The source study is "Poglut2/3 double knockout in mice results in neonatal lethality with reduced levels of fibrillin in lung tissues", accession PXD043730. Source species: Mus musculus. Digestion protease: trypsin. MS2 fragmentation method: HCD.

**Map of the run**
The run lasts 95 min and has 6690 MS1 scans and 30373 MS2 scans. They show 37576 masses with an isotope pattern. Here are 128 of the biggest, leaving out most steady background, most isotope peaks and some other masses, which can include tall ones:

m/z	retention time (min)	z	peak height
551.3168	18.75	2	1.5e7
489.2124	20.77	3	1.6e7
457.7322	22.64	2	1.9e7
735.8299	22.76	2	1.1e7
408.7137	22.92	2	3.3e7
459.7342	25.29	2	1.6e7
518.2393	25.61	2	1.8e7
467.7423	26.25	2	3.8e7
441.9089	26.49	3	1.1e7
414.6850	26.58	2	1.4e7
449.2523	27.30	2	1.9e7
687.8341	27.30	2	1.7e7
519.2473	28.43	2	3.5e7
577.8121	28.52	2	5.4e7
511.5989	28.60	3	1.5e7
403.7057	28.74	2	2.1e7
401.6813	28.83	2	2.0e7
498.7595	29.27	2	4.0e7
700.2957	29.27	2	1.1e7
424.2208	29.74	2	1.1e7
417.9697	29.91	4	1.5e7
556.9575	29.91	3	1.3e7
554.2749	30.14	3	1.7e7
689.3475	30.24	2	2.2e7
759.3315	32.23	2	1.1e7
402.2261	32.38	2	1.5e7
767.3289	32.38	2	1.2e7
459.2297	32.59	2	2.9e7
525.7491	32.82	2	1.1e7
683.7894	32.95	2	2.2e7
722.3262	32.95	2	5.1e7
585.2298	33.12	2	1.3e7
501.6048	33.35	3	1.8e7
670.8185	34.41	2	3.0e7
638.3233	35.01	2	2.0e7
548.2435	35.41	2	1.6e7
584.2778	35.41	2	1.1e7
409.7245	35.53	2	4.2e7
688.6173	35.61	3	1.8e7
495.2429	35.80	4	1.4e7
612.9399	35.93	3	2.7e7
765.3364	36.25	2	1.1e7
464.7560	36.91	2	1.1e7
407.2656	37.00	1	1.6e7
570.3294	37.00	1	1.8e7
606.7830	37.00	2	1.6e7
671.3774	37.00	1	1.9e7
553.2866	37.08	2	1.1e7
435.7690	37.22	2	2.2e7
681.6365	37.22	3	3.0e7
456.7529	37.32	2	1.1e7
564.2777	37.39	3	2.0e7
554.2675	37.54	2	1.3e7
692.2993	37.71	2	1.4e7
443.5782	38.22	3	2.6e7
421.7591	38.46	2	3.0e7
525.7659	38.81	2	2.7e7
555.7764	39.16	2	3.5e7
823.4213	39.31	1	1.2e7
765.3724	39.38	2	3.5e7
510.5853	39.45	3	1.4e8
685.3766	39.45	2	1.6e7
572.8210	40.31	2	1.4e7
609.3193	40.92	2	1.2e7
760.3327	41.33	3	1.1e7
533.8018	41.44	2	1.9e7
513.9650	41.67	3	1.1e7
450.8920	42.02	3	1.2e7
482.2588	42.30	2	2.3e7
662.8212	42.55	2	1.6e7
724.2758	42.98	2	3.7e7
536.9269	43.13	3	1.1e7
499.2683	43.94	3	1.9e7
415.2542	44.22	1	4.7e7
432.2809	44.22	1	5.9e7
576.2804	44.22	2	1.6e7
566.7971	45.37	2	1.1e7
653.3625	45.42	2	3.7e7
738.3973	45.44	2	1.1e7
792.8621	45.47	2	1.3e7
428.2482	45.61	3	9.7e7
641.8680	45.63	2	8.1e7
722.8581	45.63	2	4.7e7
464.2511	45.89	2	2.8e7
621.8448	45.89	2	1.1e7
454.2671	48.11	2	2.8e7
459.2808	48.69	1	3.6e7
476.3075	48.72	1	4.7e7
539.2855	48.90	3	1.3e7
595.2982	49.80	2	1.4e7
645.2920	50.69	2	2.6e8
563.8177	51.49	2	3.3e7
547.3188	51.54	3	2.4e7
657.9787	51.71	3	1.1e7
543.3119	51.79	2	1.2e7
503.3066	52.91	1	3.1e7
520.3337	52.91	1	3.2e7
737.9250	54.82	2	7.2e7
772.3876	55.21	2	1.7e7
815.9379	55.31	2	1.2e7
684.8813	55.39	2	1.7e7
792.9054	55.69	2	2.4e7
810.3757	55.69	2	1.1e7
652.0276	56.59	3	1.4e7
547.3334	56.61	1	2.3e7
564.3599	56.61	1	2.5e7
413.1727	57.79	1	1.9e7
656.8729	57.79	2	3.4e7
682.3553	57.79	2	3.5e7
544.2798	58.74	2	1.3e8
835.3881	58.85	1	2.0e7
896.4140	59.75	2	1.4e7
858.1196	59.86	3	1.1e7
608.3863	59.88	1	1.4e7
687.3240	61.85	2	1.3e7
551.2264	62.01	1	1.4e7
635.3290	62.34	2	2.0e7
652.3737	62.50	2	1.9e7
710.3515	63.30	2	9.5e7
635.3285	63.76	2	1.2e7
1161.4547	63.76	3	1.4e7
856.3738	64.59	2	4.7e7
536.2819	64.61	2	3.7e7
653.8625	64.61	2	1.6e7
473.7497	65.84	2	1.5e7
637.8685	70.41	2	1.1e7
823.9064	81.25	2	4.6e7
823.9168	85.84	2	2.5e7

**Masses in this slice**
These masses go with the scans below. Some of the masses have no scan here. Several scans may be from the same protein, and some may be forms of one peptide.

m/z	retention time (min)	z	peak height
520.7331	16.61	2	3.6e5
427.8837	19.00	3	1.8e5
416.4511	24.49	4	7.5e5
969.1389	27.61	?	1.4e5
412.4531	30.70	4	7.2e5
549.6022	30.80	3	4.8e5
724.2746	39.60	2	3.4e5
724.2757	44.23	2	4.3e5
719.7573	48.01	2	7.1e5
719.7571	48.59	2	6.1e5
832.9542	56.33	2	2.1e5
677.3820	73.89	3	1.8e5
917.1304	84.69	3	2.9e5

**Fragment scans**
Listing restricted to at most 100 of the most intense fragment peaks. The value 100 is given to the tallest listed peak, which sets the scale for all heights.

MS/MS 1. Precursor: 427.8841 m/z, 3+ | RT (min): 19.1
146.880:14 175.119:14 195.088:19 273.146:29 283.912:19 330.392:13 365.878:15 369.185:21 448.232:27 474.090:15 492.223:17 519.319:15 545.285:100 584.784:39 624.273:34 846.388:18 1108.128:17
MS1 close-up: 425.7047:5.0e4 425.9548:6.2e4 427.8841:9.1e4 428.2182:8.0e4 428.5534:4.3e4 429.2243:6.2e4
Best candidate: IKGHEGDPC[+57.0215]LR
Conf.: confident, 99%
Protein: Dickkopf-related protein 2 (Dkk2, Q9QYZ8)
Peak labels:
  545.285 y4
  584.784 y10²⁺
  273.146 y4²⁺
  448.232 y3
  369.185 b7²⁺
  195.088 int GH
  846.388 y7
  492.223 y8²⁺
  175.119 y1

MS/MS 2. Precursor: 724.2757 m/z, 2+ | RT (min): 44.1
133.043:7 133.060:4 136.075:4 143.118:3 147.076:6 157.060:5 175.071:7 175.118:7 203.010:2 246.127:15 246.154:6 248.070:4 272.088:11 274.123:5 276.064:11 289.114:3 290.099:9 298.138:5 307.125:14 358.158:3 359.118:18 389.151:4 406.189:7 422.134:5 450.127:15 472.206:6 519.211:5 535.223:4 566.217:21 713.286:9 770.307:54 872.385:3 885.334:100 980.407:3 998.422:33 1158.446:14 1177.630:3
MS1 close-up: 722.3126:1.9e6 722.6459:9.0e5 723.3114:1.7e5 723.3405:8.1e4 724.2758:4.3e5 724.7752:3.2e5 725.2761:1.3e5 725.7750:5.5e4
Best candidate: SSDC[+57.0215]IDGFC[+57.0215]C[+57.0215]AR
Conf.: confident, 99%
Protein: Dickkopf-related protein 2 (Dkk2, Q9QYZ8)
Peak labels:
  885.334 y7
  770.307 y6
  998.422 y8
  566.217 y4
  246.127 int C[+57.0215]I-CO
  450.127 b4
  1158.446 y9
  272.088 b3-H2O
  276.064 int DC[+57.0215]
  290.099 b3
  713.286 y5
  175.071 b2
  133.043 immonium C(cam)
  175.118 y1
  406.189 y3
  246.154 y2
  147.076 a2
  157.060 b2-H2O
  422.134 a4
  274.123 int C[+57.0215]I
  248.070 int DC[+57.0215]-CO
  389.151 int DC[+57.0215]I
  980.407 y8-H2O

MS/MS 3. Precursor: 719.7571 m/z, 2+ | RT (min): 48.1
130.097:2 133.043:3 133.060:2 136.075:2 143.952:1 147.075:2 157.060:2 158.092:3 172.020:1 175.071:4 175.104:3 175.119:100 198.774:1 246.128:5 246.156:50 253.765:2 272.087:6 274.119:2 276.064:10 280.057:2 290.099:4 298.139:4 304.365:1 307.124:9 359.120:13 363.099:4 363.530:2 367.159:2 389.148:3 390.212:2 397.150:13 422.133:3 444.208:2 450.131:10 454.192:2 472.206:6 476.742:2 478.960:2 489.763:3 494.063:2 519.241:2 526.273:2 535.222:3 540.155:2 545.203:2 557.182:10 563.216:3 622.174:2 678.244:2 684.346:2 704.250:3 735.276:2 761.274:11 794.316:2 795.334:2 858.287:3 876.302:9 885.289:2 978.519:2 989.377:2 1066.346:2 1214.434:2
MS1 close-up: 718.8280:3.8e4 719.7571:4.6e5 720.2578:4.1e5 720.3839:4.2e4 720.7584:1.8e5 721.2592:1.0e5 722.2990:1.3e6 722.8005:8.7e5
Compared with scan 2, the neutral mass is about 9.04 Da lighter. The peaks in common include scan 2's b2, b3, b4, y1 and y2. Moved by the same mass: scan 2's y3 to 397.150, y4 to 557.182, y5 to 704.250, y6 to 761.274, y7 to 876.302.
Best candidate: SSDC[+57.0215]IDGFC[+57.0215]C[+47.9847]AR
Conf.: fairly confident, 90%
Protein: Dickkopf-related protein 2 (Dkk2, Q9QYZ8)
Peak labels:
  175.119 y1
  246.156 y2
  397.150 y3
  761.274 y6
  450.131 b4
  557.182 y4
  276.064 int DC[+57.0215]
  876.302 y7
  272.087 b3-H2O
  175.071 b2
  290.099 b3
  363.099 int SDC[+57.0215]
  563.216 b5
  535.222 a5
  389.148 int DC[+57.0215]I
  858.287 y7-H2O
  704.250 y5
  133.043 immonium C(cam)
  422.133 a4
  158.092 y1-NH3
  157.060 b2-H2O
  678.244 b6
  545.203 b5-H2O
  540.155 y4-NH3
  989.377 y8
  147.075 a2

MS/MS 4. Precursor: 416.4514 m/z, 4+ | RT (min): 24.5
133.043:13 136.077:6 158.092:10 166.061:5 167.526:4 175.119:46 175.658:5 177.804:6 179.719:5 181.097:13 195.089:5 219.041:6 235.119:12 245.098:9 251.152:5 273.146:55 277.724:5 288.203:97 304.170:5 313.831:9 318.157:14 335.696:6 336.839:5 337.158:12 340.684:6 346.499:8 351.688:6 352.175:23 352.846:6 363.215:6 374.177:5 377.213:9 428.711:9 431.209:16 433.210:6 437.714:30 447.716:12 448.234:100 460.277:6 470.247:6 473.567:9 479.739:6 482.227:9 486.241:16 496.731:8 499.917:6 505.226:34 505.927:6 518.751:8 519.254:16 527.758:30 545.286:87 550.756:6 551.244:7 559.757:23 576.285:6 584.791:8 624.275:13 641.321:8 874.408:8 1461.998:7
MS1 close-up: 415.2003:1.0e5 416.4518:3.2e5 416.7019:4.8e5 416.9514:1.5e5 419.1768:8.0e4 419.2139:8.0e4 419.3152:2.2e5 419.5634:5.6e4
Relative to scan 1, this peptide measures about 381.15 Da heavier. The peaks in common include scan 1's y1, y3, y4, y4²⁺ and y10²⁺. Shifted by that mass, divided by the ion's charge: scan 1's b7²⁺ to 559.757 (b10²⁺ here).
Best candidate: M[+15.9949]PHIKGHEGDPC[+57.0215]LR
Conf.: confident, 99%
Protein: Dickkopf-related protein 2 (Dkk2, Q9QYZ8)
Peak labels:
  448.234 y3
  288.203 y2
  545.286 y4
  273.146 y4²⁺
  175.119 y1
  559.757 b10²⁺
  431.209 y3-NH3
  318.157 b3-CH4SO
  133.043 immonium C(cam)
  181.097 b2-CH4SO
  235.119 int PH
  158.092 y1-NH3
  473.567 y12³⁺
  245.098 b2
  641.321 y11²⁺
  584.791 y10²⁺
  551.244 b10-NH3²⁺
  505.927 y13³⁺
  340.684 b6²⁺
  550.756 b10-H2O²⁺
  251.152 int HI
  195.089 int GH

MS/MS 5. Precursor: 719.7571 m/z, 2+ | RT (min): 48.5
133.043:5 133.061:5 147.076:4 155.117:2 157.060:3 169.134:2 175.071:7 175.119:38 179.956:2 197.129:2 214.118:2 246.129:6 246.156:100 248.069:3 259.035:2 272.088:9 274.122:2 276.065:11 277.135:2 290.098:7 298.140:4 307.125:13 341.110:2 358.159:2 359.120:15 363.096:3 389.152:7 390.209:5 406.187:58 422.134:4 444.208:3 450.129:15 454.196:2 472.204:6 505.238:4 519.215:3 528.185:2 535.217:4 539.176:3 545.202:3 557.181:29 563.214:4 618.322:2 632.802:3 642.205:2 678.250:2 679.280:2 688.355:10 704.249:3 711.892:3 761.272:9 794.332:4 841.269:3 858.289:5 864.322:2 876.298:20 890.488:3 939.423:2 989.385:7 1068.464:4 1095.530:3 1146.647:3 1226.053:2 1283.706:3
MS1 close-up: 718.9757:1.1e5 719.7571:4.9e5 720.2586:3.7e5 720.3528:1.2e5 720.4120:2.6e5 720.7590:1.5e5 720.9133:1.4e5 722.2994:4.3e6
The same precursor as scan 3 and at about the same time. A modification may sit on another residue here, which would move the fragments between the two sites. Shared peaks include that scan's b5, y1, y2, y4, y5, y6, y7 and y8.
Best candidate: SSDC[+57.0215]IDGFC[+47.9847]C[+57.0215]AR
Conf.: fairly confident, 90%
Protein: Dickkopf-related protein 2 (Dkk2, Q9QYZ8)
Peak labels:
  246.156 y2
  406.187 y3
  175.119 y1
  557.181 y4
  876.298 y7
  450.129 b4
  276.065 int DC[+57.0215]
  761.272 y6
  272.088 b3-H2O
  290.098 b3
  175.071 b2
  389.152 int DC[+57.0215]I
  989.385 y8
  246.129 int C[+57.0215]I-CO
  858.289 y7-H2O
  133.043 immonium C(cam)
  422.134 a4
  535.217 a5
  147.076 a2
  563.214 b5
  704.249 y5
  363.096 int SDC[+57.0215]
  248.069 int DC[+57.0215]-CO
  157.060 b2-H2O
  545.202 b5-H2O
  864.322 b8-H2O
  274.122 int C[+57.0215]I

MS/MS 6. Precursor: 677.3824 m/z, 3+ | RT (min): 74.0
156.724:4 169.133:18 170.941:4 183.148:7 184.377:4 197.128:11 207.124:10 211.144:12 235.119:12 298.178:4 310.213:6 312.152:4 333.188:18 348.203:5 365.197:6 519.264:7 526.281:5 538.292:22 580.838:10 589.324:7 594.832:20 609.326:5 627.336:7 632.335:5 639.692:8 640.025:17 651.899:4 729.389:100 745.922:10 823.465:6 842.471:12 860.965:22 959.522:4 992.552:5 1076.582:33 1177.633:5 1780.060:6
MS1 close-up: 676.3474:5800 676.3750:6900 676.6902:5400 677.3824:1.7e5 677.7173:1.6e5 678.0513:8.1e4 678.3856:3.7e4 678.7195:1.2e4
Best candidate: IPVTESILTPHIPALDGTR
Conf.: confident, 99%
Protein: Dickkopf-related protein 2 (Dkk2, Q9QYZ8)
Peak labels:
  729.389 y7
  1076.582 y10
  860.965 y16²⁺
  594.832 b11²⁺
  333.188 y3
  169.133 int PV-CO
  842.471 y8
  211.144 b2
  235.119 int PH
  197.128 int PV
  207.124 int PH-CO
  745.922 y14²⁺
  627.336 b6
  589.324 y11²⁺
  183.148 a2
  365.197 y7²⁺
  310.213 b3
  1177.633 y11
  632.335 y6
  348.203 int PHI
  609.326 b6-H2O
  298.178 int PVT

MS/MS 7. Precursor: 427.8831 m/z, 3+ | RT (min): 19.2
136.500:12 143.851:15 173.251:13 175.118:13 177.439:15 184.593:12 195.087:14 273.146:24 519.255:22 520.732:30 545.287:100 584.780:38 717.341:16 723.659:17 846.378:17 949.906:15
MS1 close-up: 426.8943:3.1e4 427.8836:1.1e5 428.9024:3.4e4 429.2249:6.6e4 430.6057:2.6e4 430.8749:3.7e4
Same precursor as scan 1 and at about the same time. Shared peaks include scan 1's y1, y4, y4²⁺, y7 and y10²⁺.
Best candidate: IKGHEGDPC[+57.0215]LR
Conf.: confident, 99%
Protein: Dickkopf-related protein 2 (Dkk2, Q9QYZ8)
Peak labels:
  545.287 y4
  584.780 y10²⁺
  520.732 y9²⁺
  273.146 y4²⁺
  846.378 y7
  717.341 y6
  195.087 int GH
  175.118 y1

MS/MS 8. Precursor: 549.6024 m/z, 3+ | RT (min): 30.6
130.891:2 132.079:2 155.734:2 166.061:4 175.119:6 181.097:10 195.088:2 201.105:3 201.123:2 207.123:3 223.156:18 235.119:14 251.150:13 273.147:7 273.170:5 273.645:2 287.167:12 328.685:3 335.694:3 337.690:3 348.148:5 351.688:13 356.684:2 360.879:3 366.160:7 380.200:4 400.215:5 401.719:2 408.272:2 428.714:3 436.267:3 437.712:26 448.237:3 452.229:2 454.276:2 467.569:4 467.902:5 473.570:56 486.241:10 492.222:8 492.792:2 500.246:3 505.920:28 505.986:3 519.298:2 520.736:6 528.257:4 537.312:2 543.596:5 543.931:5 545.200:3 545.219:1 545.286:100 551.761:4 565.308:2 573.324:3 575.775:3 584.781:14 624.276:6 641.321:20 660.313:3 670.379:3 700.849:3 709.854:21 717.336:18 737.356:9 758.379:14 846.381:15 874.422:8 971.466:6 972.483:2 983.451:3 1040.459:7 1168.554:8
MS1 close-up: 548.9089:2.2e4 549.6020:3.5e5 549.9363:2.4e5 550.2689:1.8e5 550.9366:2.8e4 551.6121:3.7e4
Compared with scan 4, this peptide measures about 15.99 Da lighter. Recurring here: that scan's y1, y3, y4, y4²⁺, y10²⁺, y11²⁺, y12³⁺ and y13³⁺. Shifted by that mass, divided by the ion's charge: that scan's b10²⁺ to 551.761.
Best candidate: MPHIKGHEGDPC[+57.0215]LR
Conf.: confident, 99%
Protein: Dickkopf-related protein 2 (Dkk2, Q9QYZ8)
Peak labels:
  545.286 y4
  473.570 y12³⁺
  505.920 y13³⁺
  709.854 y12²⁺
  641.321 y11²⁺
  223.156 int HI-CO
  717.336 y6
  846.381 y7
  758.379 y13²⁺
  235.119 int PH
  584.781 y10²⁺
  251.150 int HI
  1168.554 y10
  492.222 y8²⁺
  273.147 y4²⁺
  1040.459 y9
  366.160 b3
  520.736 y9²⁺
  175.119 y1
  543.931 parent-NH3³⁺
  348.148 b3-H2O
  543.596 parent-H2O³⁺
  551.761 b10²⁺
  528.257 y4-NH3
  700.849 y12-H2O²⁺
  436.267 int HIKG
  448.237 y3
  201.105 a2
  670.379 int PHIKGH
  660.313 y5
  575.775 y10-H2O²⁺
  207.123 int PH-CO
  195.088 int GH
  452.229 int KGHE

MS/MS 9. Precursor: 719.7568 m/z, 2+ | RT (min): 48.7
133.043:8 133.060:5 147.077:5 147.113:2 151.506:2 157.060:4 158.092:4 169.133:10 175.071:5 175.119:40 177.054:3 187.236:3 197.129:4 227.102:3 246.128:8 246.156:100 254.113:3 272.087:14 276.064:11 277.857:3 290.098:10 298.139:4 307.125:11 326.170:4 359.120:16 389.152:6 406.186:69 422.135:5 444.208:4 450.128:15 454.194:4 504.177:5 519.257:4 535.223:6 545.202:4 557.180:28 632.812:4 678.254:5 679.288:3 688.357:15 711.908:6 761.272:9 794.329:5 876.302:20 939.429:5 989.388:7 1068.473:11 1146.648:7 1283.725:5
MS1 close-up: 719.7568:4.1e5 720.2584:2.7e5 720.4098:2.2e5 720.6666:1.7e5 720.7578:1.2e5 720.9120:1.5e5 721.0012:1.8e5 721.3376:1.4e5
The same precursor as scan 3. A modification may sit on another residue here, which would move the fragments between the two sites. The peaks in common include that scan's b3, b4, y1, y2, y4, y6, y7 and y8.
Best candidate: SSDC[+57.0215]IDGFC[+47.9847]C[+57.0215]AR
Conf.: fairly confident, 90%
Protein: Dickkopf-related protein 2 (Dkk2, Q9QYZ8)
Peak labels:
  246.156 y2
  406.186 y3
  175.119 y1
  557.180 y4
  876.302 y7
  450.128 b4
  272.087 b3-H2O
  276.064 int DC[+57.0215]
  290.098 b3
  761.272 y6
  133.043 immonium C(cam)
  989.388 y8
  389.152 int DC[+57.0215]I
  147.077 a2
  175.071 b2
  504.177 int DC[+57.0215]ID
  422.135 a4
  157.060 b2-H2O
  545.202 b5-H2O
  158.092 y1-NH3

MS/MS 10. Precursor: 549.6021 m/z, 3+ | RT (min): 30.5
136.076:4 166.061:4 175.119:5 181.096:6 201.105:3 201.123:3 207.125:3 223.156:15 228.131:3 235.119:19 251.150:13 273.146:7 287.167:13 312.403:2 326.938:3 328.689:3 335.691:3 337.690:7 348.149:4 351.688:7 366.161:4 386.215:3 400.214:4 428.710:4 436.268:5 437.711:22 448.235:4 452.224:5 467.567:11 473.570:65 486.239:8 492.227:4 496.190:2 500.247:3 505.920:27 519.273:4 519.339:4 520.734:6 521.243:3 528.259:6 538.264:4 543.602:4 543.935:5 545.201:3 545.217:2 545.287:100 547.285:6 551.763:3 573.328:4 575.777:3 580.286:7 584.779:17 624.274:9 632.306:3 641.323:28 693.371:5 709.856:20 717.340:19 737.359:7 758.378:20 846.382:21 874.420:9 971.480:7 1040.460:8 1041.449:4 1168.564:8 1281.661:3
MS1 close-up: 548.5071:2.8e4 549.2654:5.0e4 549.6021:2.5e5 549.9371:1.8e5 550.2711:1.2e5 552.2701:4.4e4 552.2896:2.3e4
The same precursor as scan 8 and at about the same time. Shared peaks include scan 8's y9²⁺, y10, y10²⁺, y11²⁺, y12²⁺, y12³⁺, y13²⁺ and y13³⁺.
Best candidate: MPHIKGHEGDPC[+57.0215]LR
Conf.: confident, 99%
Protein: Dickkopf-related protein 2 (Dkk2, Q9QYZ8)
Peak labels:
  545.287 y4
  473.570 y12³⁺
  641.323 y11²⁺
  505.920 y13³⁺
  846.382 y7
  758.378 y13²⁺
  709.856 y12²⁺
  235.119 int PH
  717.340 y6
  584.779 y10²⁺
  223.156 int HI-CO
  251.150 int HI
  1168.564 y10
  1040.460 y9
  273.146 y4²⁺
  528.259 y4-NH3
  520.734 y9²⁺
  543.935 parent-NH3³⁺
  452.224 int KGHE
  436.268 int HIKG
  175.119 y1
  448.235 y3
  366.161 b3
  492.227 y8²⁺
  348.149 b3-H2O
  543.602 parent-H2O³⁺
  201.105 a2
  575.777 y10-H2O²⁺
  551.763 b10²⁺
  207.125 int PH-CO
  1281.661 y11
  632.306 y11-H2O²⁺

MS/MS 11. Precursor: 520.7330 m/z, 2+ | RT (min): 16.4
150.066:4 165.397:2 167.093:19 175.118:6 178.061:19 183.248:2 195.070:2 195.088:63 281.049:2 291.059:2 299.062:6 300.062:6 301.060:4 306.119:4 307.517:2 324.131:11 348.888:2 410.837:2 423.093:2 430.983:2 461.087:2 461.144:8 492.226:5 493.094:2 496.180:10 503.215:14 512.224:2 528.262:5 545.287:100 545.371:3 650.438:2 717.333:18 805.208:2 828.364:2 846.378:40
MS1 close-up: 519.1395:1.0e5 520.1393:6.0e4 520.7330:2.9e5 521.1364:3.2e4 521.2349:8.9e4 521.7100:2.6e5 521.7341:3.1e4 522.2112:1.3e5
Against scan 7, this peptide measures about 241.18 Da lighter. Shared peaks include scan 7's y1, y4, y6 and y7.
Best candidate: GHEGDPC[+57.0215]LR
Conf.: confident, 99%
Protein: Dickkopf-related protein 2 (Dkk2, Q9QYZ8)
Peak labels:
  545.287 y4
  195.088 b2
  846.378 y7
  167.093 a2
  717.333 y6
  324.131 b3
  496.180 b5
  175.118 y1
  492.226 y8²⁺
  528.262 y4-NH3
  306.119 b3-H2O
  828.364 y7-H2O
  512.224 parent-NH3²⁺

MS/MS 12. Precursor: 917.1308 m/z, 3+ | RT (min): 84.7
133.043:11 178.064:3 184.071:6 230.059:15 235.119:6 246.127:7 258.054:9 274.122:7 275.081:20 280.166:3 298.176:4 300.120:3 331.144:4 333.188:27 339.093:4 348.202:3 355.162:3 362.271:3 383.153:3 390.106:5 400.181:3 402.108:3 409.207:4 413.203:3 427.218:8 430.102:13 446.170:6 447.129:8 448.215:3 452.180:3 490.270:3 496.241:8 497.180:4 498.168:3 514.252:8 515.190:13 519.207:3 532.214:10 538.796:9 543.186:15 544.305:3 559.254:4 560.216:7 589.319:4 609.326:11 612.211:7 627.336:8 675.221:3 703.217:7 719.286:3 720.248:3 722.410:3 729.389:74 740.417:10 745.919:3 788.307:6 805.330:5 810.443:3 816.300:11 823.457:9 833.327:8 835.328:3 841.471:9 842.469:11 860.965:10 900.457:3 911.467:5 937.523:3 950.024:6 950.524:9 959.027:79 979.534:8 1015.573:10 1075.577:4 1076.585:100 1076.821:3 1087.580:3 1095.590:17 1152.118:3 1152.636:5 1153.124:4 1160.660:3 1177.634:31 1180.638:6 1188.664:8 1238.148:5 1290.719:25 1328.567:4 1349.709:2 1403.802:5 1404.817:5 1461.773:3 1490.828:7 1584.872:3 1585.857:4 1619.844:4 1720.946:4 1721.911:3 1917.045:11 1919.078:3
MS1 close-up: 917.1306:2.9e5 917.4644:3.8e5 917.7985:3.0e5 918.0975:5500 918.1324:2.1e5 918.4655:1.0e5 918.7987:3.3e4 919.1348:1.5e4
Against scan 6, the neutral mass is about 719.25 Da heavier. Recurring here: scan 6's y3, y7, y8, y10, y11, y11²⁺, y14²⁺ and y16²⁺.
Best candidate: C[+57.0215]NN[+0.9840]GIC[+57.0215]IPVTESILTPHIPALDGTR
Conf.: confident, 99%
Protein: Dickkopf-related protein 2 (Dkk2, Q9QYZ8)
Peak labels:
  1076.585 y10
  959.027 y18²⁺
  729.389 y7
  1177.634 y11
  333.188 y3
  1290.719 y12
  275.081 b2
  1095.590 y20²⁺
  543.186 b5-NH3
  430.102 b4-NH3
  816.300 b7-NH3
  1917.045 y18
  842.469 y8
  133.043 a1
  860.965 y16²⁺
  1015.573 y19²⁺
  532.214 a5
  258.054 b2-NH3
  950.524 y18-H2O²⁺+i
  538.796 y10²⁺
  447.129 b4
  979.534 y9
  627.336 int PVTESI
  833.327 b7
  514.252 int PVTES
  427.218 int PVTE
  560.216 b5
  246.127 int IC[+57.0215]-CO
  274.122 int IC[+57.0215]
  1490.828 y14
  703.217 b6-NH3
  950.024 y18-H2O²⁺
  1180.638 y22²⁺
  446.170 int N[+0.9840]GIC[+57.0215]
  235.119 int PH
  805.330 a7
  390.106 b3
  1404.817 y13+i
  1403.802 y13
  1238.148 y23²⁺
  589.319 y11²⁺
  1328.567 b12-H2O
  298.176 int PVT
  331.144 int GIC[+57.0215]
  720.248 b6
  348.202 int PHI
  448.215 y4
  1152.118 y21²⁺
  400.181 int NN[+0.9840]GI
  745.919 y14²⁺
  490.270 y9²⁺
  280.166 int PVT-H2O
  810.443 y15²⁺

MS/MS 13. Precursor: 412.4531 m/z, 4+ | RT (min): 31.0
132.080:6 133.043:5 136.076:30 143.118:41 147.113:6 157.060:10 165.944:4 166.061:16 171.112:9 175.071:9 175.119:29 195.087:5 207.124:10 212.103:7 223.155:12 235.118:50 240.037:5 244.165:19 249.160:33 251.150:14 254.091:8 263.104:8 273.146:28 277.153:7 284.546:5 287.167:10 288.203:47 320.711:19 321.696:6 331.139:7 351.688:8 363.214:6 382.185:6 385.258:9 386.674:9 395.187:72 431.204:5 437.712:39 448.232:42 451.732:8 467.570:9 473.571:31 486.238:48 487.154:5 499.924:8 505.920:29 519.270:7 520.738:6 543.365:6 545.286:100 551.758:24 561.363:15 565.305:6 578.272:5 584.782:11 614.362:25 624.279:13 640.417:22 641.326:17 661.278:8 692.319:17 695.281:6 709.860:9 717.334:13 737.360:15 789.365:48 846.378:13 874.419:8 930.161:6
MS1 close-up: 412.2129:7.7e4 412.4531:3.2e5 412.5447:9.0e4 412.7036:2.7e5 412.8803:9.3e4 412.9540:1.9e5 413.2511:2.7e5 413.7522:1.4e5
Same neutral mass as scan 10, in a different charge state and at about the same time. The peaks in common include scan 10's y4²⁺, y6, y7, y9²⁺, y10²⁺, y11²⁺, y12³⁺ and y13³⁺.
Best candidate: MPHIKGHEGDPC[+57.0215]LR
Conf.: confident, 99%
Protein: Dickkopf-related protein 2 (Dkk2, Q9QYZ8)
Peak labels:
  545.286 y4
  288.203 y2
  448.232 y3
  473.571 y12³⁺
  505.920 y13³⁺
  175.119 y1
  273.146 y4²⁺
  551.758 b10²⁺
  641.326 y11²⁺
  717.334 y6
  846.378 y7
  584.782 y10²⁺
  520.738 y9²⁺
  133.043 immonium C(cam)
  431.204 y3-NH3

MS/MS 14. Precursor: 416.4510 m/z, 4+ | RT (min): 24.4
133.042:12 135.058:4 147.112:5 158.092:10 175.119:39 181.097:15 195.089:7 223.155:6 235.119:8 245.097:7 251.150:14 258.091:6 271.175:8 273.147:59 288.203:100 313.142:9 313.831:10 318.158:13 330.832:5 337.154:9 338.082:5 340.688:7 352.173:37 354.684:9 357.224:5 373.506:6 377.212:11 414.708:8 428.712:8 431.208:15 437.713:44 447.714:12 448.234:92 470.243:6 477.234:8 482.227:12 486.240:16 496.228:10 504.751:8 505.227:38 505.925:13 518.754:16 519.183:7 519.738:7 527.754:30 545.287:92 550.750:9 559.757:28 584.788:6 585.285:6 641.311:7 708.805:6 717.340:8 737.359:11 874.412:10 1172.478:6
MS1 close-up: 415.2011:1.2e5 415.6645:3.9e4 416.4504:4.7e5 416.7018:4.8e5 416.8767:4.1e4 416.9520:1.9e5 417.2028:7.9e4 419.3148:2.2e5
The same precursor as scan 4 and at about the same time. The peaks in common include scan 4's y1, y2, y3, y4, y4²⁺, y10²⁺, y11²⁺ and y13³⁺.
Best candidate: M[+15.9949]PHIKGHEGDPC[+57.0215]LR
Conf.: confident, 99%
Protein: Dickkopf-related protein 2 (Dkk2, Q9QYZ8)
Peak labels:
  288.203 y2
  448.234 y3
  545.287 y4
  273.147 y4²⁺
  175.119 y1
  559.757 b10²⁺
  431.208 y3-NH3
  181.097 b2-CH4SO
  251.150 int HI
  318.158 b3-CH4SO
  505.925 y13³⁺
  133.042 immonium C(cam)
  158.092 y1-NH3
  550.750 b10-H2O²⁺
  477.234 b4-H2O
  235.119 int PH
  717.340 y6
  271.175 y2-NH3
  195.089 int GH
  245.097 b2
  340.688 b6²⁺
  641.311 y11²⁺
  373.506 b10³⁺
  585.285 y10²⁺+i
  584.788 y10²⁺
  258.091 int PC[+57.0215]
  223.155 int HI-CO

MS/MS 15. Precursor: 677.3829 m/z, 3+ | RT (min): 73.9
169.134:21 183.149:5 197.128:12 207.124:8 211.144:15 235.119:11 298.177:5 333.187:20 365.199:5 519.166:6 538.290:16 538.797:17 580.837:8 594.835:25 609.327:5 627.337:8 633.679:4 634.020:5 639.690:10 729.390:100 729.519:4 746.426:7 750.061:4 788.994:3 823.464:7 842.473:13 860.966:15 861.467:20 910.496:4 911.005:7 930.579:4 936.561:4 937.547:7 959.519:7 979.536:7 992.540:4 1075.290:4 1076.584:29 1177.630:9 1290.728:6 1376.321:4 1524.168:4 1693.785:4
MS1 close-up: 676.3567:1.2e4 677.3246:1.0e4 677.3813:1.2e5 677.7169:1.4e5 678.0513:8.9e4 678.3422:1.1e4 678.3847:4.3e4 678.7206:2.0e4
Same precursor as scan 6 and at about the same time. Shared peaks include scan 6's b11²⁺, y3, y7, y7²⁺, y8, y10, y11 and y16²⁺.
Best candidate: IPVTESILTPHIPALDGTR
Conf.: confident, 99%
Protein: Dickkopf-related protein 2 (Dkk2, Q9QYZ8)
Peak labels:
  729.390 y7
  1076.584 y10
  594.835 b11²⁺
  169.134 int PV-CO
  861.467 y16²⁺+i
  333.187 y3
  538.797 y10²⁺
  860.966 y16²⁺
  211.144 b2
  842.473 y8
  197.128 int PV
  235.119 int PH
  639.690 y18³⁺
  1177.630 y11
  207.124 int PH-CO
  627.337 b6
  911.005 y17²⁺+i
  979.536 y9
  1290.728 y12
  298.177 int PVT
  365.199 y7²⁺
  183.149 a2
  609.327 b6-H2O
  910.496 y17²⁺

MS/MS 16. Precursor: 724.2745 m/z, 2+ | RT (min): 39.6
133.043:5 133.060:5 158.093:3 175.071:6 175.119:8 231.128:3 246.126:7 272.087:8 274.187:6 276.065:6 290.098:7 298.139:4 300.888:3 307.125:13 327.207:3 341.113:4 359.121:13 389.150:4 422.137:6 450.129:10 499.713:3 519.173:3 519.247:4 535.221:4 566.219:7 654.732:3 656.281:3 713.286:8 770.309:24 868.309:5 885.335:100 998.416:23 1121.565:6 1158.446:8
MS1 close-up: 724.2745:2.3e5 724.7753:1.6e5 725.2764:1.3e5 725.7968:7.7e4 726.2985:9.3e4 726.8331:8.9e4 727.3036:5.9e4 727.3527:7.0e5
Same precursor as scan 2, but 5 min earlier. Shared peaks include scan 2's b4, y1, y4, y5, y6, y7, y8 and y9.
Best candidate: SSDC[+57.0215]IDGFC[+57.0215]C[+57.0215]AR
Conf.: confident, 99%
Protein: Dickkopf-related protein 2 (Dkk2, Q9QYZ8)
Peak labels:
  885.335 y7
  770.309 y6
  998.416 y8
  450.129 b4
  713.286 y5
  175.119 y1
  272.087 b3-H2O
  1158.446 y9
  566.219 y4
  290.098 b3
  276.065 int DC[+57.0215]
  422.137 a4
  175.071 b2
  133.043 immonium C(cam)
  868.309 y7-NH3
  389.150 int DC[+57.0215]I
  499.713 y8²⁺
  158.093 y1-NH3

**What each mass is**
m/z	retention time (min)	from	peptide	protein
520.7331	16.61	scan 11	GHEGDPC[+57.0215]LR	Dkk2
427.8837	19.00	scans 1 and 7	IKGHEGDPC[+57.0215]LR	Dkk2
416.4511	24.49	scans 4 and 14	M[+15.9949]PHIKGHEGDPC[+57.0215]LR	Dkk2
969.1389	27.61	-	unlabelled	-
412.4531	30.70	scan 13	MPHIKGHEGDPC[+57.0215]LR	Dkk2
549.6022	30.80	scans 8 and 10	MPHIKGHEGDPC[+57.0215]LR	Dkk2
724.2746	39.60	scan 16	SSDC[+57.0215]IDGFC[+57.0215]C[+57.0215]AR	Dkk2
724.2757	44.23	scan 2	SSDC[+57.0215]IDGFC[+57.0215]C[+57.0215]AR	Dkk2
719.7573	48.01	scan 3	SSDC[+57.0215]IDGFC[+57.0215]C[+47.9847]AR	Dkk2
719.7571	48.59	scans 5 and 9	SSDC[+57.0215]IDGFC[+47.9847]C[+57.0215]AR	Dkk2
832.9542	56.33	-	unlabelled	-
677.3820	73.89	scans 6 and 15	IPVTESILTPHIPALDGTR	Dkk2
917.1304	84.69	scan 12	C[+57.0215]NN[+0.9840]GIC[+57.0215]IPVTESILTPHIPALDGTR	Dkk2

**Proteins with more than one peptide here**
- Scans 1, 2, 3, 4, 5, 6, 7, 8, 9, 10, 11, 12, 13, 14, 15 and 16: 6 peptides of Dickkopf-related protein 2 (Dkk2, Q9QYZ8). These scans cover residues 122-146 and 172-197 of its 259 residues.